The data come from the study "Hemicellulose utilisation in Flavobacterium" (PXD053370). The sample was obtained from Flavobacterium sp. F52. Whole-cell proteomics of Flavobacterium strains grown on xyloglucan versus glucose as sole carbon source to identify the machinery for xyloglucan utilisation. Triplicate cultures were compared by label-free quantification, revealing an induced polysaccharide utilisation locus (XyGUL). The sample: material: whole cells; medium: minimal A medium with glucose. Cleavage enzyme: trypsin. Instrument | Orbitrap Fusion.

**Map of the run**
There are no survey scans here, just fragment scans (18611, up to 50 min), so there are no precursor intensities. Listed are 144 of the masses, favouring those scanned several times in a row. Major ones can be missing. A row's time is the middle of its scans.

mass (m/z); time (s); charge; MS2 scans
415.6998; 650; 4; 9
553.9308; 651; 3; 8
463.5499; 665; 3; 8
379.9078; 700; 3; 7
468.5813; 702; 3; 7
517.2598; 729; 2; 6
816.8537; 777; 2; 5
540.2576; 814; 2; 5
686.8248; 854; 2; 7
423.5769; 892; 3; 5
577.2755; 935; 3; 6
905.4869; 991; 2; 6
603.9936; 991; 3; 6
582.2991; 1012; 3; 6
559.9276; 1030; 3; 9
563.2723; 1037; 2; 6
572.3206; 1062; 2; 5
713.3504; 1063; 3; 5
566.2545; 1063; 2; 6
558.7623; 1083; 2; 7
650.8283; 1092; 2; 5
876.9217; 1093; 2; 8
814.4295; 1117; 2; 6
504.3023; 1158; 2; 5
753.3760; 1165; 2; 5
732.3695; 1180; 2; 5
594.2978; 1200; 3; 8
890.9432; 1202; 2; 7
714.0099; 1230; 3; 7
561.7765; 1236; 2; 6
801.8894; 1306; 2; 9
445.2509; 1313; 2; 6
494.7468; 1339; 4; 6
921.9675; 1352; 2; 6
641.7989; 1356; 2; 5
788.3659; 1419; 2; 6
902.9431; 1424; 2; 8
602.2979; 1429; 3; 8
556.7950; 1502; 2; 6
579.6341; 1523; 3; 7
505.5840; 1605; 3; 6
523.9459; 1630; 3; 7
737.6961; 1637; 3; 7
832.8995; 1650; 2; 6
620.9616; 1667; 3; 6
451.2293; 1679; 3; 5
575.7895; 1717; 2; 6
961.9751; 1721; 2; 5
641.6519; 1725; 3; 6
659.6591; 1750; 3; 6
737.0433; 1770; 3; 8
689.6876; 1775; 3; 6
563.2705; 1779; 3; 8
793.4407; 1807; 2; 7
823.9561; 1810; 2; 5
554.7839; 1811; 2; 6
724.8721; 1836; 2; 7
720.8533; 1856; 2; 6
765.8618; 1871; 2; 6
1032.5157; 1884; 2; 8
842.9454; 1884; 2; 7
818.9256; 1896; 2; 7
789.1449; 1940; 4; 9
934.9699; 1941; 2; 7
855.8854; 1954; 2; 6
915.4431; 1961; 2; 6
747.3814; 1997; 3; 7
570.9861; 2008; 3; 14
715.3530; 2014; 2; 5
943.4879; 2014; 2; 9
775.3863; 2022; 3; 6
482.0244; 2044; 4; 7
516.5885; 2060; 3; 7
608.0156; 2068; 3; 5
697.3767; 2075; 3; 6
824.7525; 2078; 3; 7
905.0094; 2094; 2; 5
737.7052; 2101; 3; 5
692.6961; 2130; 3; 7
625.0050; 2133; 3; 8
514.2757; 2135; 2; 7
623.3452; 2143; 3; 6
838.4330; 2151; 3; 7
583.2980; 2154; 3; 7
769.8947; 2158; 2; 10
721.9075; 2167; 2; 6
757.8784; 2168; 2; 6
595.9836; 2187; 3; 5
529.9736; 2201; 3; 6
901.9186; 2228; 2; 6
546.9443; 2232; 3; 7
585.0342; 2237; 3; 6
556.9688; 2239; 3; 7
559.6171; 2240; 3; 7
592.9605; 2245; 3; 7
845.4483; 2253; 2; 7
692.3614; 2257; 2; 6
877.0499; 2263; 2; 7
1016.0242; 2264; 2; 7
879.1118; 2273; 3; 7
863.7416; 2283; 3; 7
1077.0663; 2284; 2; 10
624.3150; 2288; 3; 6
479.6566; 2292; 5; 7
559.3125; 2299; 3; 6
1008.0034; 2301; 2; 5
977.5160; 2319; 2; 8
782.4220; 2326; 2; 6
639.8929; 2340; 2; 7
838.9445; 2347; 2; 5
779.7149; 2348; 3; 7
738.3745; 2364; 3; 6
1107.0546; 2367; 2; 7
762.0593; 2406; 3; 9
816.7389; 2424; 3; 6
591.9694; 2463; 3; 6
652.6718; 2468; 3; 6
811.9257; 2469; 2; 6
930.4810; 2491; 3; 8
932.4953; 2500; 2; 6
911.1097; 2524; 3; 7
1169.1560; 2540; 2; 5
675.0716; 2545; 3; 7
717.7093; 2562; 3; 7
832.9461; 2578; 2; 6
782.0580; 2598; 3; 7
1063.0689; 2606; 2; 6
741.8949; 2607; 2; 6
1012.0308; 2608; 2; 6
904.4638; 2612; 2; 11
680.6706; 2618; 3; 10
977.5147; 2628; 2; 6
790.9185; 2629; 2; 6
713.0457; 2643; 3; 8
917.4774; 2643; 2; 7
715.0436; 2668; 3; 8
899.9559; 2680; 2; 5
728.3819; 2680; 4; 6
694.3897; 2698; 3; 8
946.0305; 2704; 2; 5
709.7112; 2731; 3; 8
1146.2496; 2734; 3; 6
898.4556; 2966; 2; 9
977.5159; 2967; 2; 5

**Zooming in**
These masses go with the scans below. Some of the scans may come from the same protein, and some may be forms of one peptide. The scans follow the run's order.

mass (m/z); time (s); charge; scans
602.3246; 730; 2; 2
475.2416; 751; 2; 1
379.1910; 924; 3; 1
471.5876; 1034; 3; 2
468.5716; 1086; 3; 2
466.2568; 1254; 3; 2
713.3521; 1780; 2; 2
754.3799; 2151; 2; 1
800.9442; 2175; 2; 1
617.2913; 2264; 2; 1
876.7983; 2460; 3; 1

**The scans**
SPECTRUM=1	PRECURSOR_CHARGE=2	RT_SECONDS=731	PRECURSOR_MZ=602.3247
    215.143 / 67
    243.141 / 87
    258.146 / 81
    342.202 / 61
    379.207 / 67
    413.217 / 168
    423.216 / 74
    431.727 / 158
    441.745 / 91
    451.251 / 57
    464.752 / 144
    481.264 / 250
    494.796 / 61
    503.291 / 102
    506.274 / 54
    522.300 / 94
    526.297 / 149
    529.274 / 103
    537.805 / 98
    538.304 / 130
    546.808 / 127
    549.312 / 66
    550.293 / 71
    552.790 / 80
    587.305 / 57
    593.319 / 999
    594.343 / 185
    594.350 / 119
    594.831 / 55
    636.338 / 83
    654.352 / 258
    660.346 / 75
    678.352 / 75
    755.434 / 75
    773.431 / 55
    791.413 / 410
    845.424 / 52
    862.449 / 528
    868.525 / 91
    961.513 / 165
ID: ELVAHQLHEK (confident, 99%)
Annotated peaks: 215.143 -> a(2)+, 258.146 -> y(2)-H2O+, 342.202 -> b(3)+, 379.207 -> internal HQL, 413.217 -> y(3)+, 423.216 -> y(7)-NH3++, 431.727 -> y(7)++, 464.752 -> b(8)++, 481.264 -> y(8)++, 522.300 -> a(5)+, 526.297 -> y(4)+, 529.274 -> b(9)++, 537.805 -> y(9)++, 538.304 -> y(9)++ isotope, 550.293 -> b(5)+, 593.319 -> parent-H2O++, 636.338 -> y(5)-H2O+, 654.352 -> y(5)+, 660.346 -> b(6)-H2O+, 678.352 -> b(6)+, 773.431 -> b(7)-H2O+, 791.413 -> y(6)+, 845.424 -> y(7)-NH3+, 862.449 -> y(7)+, 961.513 -> y(8)+

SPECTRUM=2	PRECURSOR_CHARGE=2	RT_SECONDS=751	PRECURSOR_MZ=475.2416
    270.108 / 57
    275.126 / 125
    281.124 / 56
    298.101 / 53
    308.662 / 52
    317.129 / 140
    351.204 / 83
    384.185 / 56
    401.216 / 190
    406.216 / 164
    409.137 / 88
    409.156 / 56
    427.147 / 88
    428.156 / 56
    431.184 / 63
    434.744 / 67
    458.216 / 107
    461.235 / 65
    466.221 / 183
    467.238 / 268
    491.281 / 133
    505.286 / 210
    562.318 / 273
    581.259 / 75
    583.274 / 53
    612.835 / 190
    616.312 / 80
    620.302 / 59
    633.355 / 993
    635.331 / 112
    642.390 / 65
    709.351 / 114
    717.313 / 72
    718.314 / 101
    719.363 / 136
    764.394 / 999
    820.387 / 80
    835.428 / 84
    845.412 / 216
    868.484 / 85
ID: NAMAASSVAK (confident, 99%)
Annotated peaks: 317.129 -> b(3)+, 491.281 -> y(5)+, 562.318 -> y(6)+, 633.355 -> y(7)+, 764.394 -> y(8)+, 835.428 -> y(9)+

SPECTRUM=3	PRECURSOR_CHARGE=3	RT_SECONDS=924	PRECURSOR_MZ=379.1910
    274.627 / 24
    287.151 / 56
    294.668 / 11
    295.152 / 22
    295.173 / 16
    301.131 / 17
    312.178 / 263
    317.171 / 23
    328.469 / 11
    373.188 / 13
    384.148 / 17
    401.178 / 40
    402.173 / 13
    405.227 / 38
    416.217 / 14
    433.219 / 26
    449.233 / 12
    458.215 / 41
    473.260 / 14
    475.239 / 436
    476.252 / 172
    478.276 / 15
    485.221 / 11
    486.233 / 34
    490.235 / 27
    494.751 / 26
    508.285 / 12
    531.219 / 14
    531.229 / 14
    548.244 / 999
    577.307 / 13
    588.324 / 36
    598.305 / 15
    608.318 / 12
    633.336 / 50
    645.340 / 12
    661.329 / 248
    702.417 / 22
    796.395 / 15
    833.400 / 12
ID: FREDLYHR (confident, 99%)
Annotated peaks: 274.627 -> b(4)++, 287.151 -> b(2)-NH3+, 294.668 -> y(4)++, 295.152 -> y(2)-NH3+, 301.131 -> internal YH, 312.178 -> y(2)+, 373.188 -> parent-H2O+++, 401.178 -> internal RED, 405.227 -> a(3)+, 433.219 -> b(3)+, 458.215 -> y(3)-NH3+, 475.239 -> y(3)+, 486.233 -> y(7)-NH3++, 494.751 -> y(7)++, 531.219 -> b(4)-NH3+, 548.244 -> b(4)+, 588.324 -> y(4)+, 633.336 -> a(5)+, 661.329 -> b(5)+

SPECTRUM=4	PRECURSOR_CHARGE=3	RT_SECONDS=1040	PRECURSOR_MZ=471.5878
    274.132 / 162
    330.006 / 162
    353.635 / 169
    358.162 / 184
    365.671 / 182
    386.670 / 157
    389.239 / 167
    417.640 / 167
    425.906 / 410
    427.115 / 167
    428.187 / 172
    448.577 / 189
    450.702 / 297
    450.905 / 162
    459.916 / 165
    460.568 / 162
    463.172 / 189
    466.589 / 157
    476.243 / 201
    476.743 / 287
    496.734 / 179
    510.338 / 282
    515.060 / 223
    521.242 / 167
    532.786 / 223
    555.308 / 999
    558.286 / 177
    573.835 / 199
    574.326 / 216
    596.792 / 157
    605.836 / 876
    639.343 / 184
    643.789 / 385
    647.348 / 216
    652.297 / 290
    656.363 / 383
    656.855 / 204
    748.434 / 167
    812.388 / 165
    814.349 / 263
ID: TTTTM[+15.9949]LTHHLLK (probable, 90%)
Annotated peaks: 510.338 -> y(4)+, 555.308 -> y(9)++, 573.835 -> y(10)-CH4SO++, 605.836 -> y(10)++, 647.348 -> y(11)-H2O++, 656.363 -> y(11)++, 748.434 -> y(6)+

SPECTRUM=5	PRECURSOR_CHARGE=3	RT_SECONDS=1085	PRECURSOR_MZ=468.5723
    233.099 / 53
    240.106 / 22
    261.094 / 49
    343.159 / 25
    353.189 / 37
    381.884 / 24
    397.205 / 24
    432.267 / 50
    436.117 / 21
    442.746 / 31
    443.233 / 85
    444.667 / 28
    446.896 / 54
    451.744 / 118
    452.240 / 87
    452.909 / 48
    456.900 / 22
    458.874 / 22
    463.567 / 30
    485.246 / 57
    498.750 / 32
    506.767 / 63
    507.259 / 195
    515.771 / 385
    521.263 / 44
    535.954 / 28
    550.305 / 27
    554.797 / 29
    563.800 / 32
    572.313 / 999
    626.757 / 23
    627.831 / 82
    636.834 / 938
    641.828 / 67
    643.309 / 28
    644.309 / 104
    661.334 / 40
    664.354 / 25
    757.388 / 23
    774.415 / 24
ID: MEIQQINDTRR (confident, 99%)
Annotated peaks: 233.099 -> a(2)+, 261.094 -> b(2)+, 343.159 -> internal IND, 432.267 -> y(3)+, 443.233 -> y(7)-NH3++, 451.744 -> y(7)++, 506.767 -> y(8)-H2O++, 507.259 -> y(8)-NH3++, 515.771 -> y(8)++, 563.800 -> y(9)-NH3++, 572.313 -> y(9)++, 627.831 -> y(10)-H2O++, 636.834 -> y(10)++, 644.309 -> y(5)-NH3+, 661.334 -> y(5)+, 757.388 -> y(6)-NH3+, 774.415 -> y(6)+

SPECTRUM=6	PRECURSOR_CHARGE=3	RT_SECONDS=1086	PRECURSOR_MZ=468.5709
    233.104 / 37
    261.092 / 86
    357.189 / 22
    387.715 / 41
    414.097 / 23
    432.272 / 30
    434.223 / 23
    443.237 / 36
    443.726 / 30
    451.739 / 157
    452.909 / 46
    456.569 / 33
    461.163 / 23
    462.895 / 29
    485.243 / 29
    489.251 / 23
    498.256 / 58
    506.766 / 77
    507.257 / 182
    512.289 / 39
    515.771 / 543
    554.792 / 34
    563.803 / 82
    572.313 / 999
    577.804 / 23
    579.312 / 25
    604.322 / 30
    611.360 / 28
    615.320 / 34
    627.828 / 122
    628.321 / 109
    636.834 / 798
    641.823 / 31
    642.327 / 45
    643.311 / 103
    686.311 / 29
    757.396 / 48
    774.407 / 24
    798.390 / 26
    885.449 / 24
The same precursor as scan 5 and at about the same time. The peaks in common include scan 5's b(2)+, y(3)+, y(6)+, y(7)++, y(8)++, y(9)++ and y(10)++.
ID: MEIQQINDTRR (confident, 99%)
Annotated peaks: 261.092 -> b(2)+, 387.715 -> y(6)++, 432.272 -> y(3)+, 443.237 -> y(7)-NH3++, 451.739 -> y(7)++, 462.895 -> parent-NH3+++, 506.766 -> y(8)-H2O++, 507.257 -> y(8)-NH3++, 515.771 -> y(8)++, 563.803 -> y(9)-NH3++, 572.313 -> y(9)++, 627.828 -> y(10)-H2O++, 628.321 -> y(10)-NH3++, 636.834 -> y(10)++, 757.396 -> y(6)-NH3+, 774.407 -> y(6)+, 885.449 -> y(7)-NH3+

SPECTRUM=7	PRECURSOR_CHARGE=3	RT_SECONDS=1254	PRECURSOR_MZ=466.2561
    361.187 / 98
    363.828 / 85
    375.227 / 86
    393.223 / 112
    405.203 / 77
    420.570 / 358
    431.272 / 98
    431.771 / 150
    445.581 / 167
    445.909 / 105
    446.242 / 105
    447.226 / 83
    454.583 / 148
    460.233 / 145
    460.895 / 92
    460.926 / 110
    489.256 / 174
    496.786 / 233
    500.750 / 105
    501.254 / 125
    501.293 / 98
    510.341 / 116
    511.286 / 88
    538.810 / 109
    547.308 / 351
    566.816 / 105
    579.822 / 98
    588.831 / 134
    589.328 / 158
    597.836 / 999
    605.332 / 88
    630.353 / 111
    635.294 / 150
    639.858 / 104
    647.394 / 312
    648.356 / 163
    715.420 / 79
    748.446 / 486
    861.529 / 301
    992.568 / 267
Compared with scan 4, this peptide measures about 16.00 Da lighter. Shared peaks include that scan's y(4)+ and y(6)+. Moved by the same mass, divided by the ion's charge: that scan's y(9)++ to 547.308, y(10)++ to 597.836, y(11)++ to 648.356.
ID: TTTTMLTHHLLK (confident, 99%)
Annotated peaks: 405.203 -> b(4)+, 431.272 -> y(7)++, 447.226 -> internal TTML, 489.256 -> internal LTHH, 496.786 -> y(8)++, 501.293 -> internal HHLL, 510.341 -> y(4)+, 538.810 -> y(9)-NH3++, 547.308 -> y(9)++, 588.831 -> y(10)-H2O++, 589.328 -> y(10)-NH3++, 597.836 -> y(10)++, 639.858 -> y(11)-NH3++, 647.394 -> y(5)+, 648.356 -> y(11)++, 748.446 -> y(6)+, 861.529 -> y(7)+, 992.568 -> y(8)+

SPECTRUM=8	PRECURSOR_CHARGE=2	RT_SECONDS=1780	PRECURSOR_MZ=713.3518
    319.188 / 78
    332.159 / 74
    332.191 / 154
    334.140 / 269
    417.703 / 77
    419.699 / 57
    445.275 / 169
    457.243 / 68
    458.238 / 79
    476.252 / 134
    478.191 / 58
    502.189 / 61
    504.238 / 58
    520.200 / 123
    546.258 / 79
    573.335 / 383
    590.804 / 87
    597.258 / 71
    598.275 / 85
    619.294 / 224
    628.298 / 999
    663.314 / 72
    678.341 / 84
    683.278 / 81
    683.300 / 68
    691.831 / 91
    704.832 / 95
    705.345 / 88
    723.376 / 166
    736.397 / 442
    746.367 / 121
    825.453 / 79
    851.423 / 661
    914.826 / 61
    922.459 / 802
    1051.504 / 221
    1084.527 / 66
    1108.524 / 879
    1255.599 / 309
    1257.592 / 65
ID: AVFGEADYQLGGAK (probable, 85%); or AVFGEADYQIGGAK (unlikely, 15%)
Annotated peaks (best match): 332.191 -> y(4)+, 334.140 -> internal FGE, 417.703 -> y(8)-NH3++, 445.275 -> y(5)+, 476.252 -> a(5)+, 478.191 -> internal ADYQ, 504.238 -> b(5)+, 546.258 -> y(11)-NH3++, 573.335 -> y(6)+, 619.294 -> y(12)-H2O++, 628.298 -> y(12)++, 704.832 -> parent-NH3++, 736.397 -> y(7)+, 851.423 -> y(8)+, 922.459 -> y(9)+, 1051.504 -> y(10)+, 1108.524 -> y(11)+, 1255.599 -> y(12)+

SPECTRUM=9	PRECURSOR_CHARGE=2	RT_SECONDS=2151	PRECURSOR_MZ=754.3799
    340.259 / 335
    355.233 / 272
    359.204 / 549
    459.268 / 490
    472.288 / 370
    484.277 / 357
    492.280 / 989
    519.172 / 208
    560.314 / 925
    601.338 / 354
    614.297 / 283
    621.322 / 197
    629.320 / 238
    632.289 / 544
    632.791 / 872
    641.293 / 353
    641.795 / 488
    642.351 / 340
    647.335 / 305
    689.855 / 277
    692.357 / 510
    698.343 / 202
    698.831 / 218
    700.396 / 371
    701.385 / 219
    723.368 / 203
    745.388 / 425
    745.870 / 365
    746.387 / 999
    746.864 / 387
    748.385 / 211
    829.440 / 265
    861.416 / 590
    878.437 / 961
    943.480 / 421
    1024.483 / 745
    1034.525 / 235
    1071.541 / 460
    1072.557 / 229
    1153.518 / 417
ID: LLQEYDWTGNIR (confident, 99%)
Annotated peaks: 355.233 -> b(3)+, 459.268 -> y(4)+, 484.277 -> b(4)+, 560.314 -> y(5)+, 629.320 -> b(5)-H2O+, 632.289 -> y(10)-H2O++, 632.791 -> y(10)-NH3++, 641.293 -> y(10)++, 641.795 -> y(10)++ isotope, 647.335 -> b(5)+, 745.388 -> parent-H2O++, 745.870 -> parent-NH3++, 746.387 -> y(6)+, 861.416 -> y(7)+, 1024.483 -> y(8)+, 1153.518 -> y(9)+
Probably co-isolated: LGGTM[+15.9949]GVWAEPFTK, charge 2, m/z 755.37; its peaks: 492.280 -> y(4)+, 621.322 -> y(5)+, 692.357 -> y(6)+, 878.437 -> y(7)+, 1034.525 -> y(9)+

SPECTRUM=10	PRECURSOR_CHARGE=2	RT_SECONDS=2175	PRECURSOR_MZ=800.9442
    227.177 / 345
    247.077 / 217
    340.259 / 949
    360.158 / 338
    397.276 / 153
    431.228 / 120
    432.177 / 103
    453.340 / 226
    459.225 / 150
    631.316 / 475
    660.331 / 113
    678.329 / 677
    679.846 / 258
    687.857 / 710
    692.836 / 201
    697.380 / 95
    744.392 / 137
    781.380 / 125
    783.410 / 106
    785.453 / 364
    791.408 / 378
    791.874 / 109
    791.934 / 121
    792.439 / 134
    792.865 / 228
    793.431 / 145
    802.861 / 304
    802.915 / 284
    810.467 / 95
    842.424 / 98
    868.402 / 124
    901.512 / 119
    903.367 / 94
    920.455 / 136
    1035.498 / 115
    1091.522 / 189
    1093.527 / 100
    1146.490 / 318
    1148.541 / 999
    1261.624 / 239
ID: LIILGGNEISETDVK (confident, 99%)
Annotated peaks: 227.177 -> b(2)+, 340.259 -> b(3)+, 453.340 -> b(4)+, 631.316 -> y(12)++, 678.329 -> y(6)+, 687.857 -> y(13)++, 744.392 -> y(14)++, 791.408 -> y(7)+, 791.934 -> parent-H2O++, 792.439 -> parent-H2O++ isotope, 810.467 -> b(8)+, 920.455 -> y(8)+, 1091.522 -> y(10)+, 1148.541 -> y(11)+, 1261.624 -> y(12)+

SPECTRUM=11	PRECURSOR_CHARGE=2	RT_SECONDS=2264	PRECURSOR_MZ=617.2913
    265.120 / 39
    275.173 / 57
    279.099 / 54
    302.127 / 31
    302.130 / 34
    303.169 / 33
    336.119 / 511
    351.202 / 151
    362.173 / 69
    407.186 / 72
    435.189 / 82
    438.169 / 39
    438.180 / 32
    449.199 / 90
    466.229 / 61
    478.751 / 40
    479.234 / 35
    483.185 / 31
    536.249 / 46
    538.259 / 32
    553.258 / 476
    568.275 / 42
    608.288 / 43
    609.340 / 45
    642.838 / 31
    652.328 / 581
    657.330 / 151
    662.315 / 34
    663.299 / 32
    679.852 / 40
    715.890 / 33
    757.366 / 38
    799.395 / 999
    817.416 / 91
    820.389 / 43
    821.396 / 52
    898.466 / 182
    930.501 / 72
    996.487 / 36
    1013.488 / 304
ID: GYDVFVSDFGK (confident, 99%)
Annotated peaks: 279.099 -> internal YD, 336.119 -> b(3)+, 351.202 -> y(3)+, 362.173 -> internal DVF, 435.189 -> b(4)+, 449.199 -> y(4)-NH3+, 466.229 -> y(4)+, 553.258 -> y(5)+, 608.288 -> parent-H2O++, 652.328 -> y(6)+, 799.395 -> y(7)+, 898.466 -> y(8)+, 1013.488 -> y(9)+

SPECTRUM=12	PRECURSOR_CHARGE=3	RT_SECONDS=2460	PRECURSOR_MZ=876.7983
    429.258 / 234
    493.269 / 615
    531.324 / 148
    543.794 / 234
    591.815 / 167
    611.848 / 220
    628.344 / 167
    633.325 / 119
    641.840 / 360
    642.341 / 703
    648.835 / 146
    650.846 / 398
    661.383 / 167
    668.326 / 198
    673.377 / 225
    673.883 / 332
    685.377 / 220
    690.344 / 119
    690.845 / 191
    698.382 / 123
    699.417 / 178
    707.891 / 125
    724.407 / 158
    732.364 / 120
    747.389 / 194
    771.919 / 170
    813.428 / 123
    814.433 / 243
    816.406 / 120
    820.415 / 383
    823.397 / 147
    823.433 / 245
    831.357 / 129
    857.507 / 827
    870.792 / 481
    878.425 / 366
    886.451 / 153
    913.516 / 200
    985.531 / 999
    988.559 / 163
ID: unknown

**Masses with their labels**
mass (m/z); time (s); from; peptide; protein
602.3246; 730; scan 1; ELVAHQLHEK; DNA-binding transcriptional response regulator, NtrC family, contains REC, AAA-type ATPase, and a Fis-type DNA-binding domains (A0AAC9GIK6)
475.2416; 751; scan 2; NAMAASSVAK; murD
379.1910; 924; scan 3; FREDLYHR; DNA-binding transcriptional response regulator, NtrC family, contains REC, AAA-type ATPase, and a Fis-type DNA-binding domains (A0AAC9GIK6)
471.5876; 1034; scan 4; TTTTM[+15.9949]LTHHLLK; murD
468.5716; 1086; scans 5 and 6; MEIQQINDTRR; -
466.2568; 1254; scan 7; TTTTMLTHHLLK; murD
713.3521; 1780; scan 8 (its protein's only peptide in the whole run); AVFGEADYQLGGAK; Tetratricopeptide repeat protein (A0ABY0LV41) (rests on one peptide)
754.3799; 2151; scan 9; LLQEYDWTGNIR; DNA-binding transcriptional response regulator, NtrC family, contains REC, AAA-type ATPase, and a Fis-type DNA-binding domains (A0AAC9GIK6)
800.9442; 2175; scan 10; LIILGGNEISETDVK; DNA-binding transcriptional response regulator, NtrC family, contains REC, AAA-type ATPase, and a Fis-type DNA-binding domains (A0AAC9GIK6)
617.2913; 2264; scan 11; GYDVFVSDFGK; murD
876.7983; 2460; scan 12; unlabelled; -

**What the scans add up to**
- Scans 1, 3, 9 and 10: 4 peptides of DNA-binding transcriptional response regulator, NtrC family, contains REC, AAA-type ATPase, and a Fis-type DNA-binding domains (zraR_2, A0AAC9GIK6, Flavobacterium anhuiense). These scans cover residues 182-191, 300-307, 354-365 and 374-388 of its 393 residues.
- Scans 2, 4, 7 and 11: 3 peptides of UDP-N-acetylmuramoylalanine--D-glutamate ligase (murD, A0A444W1F9, Flavobacterium anhuiense). These scans cover residues 23-33, 113-124 and 277-286 of its 443 residues.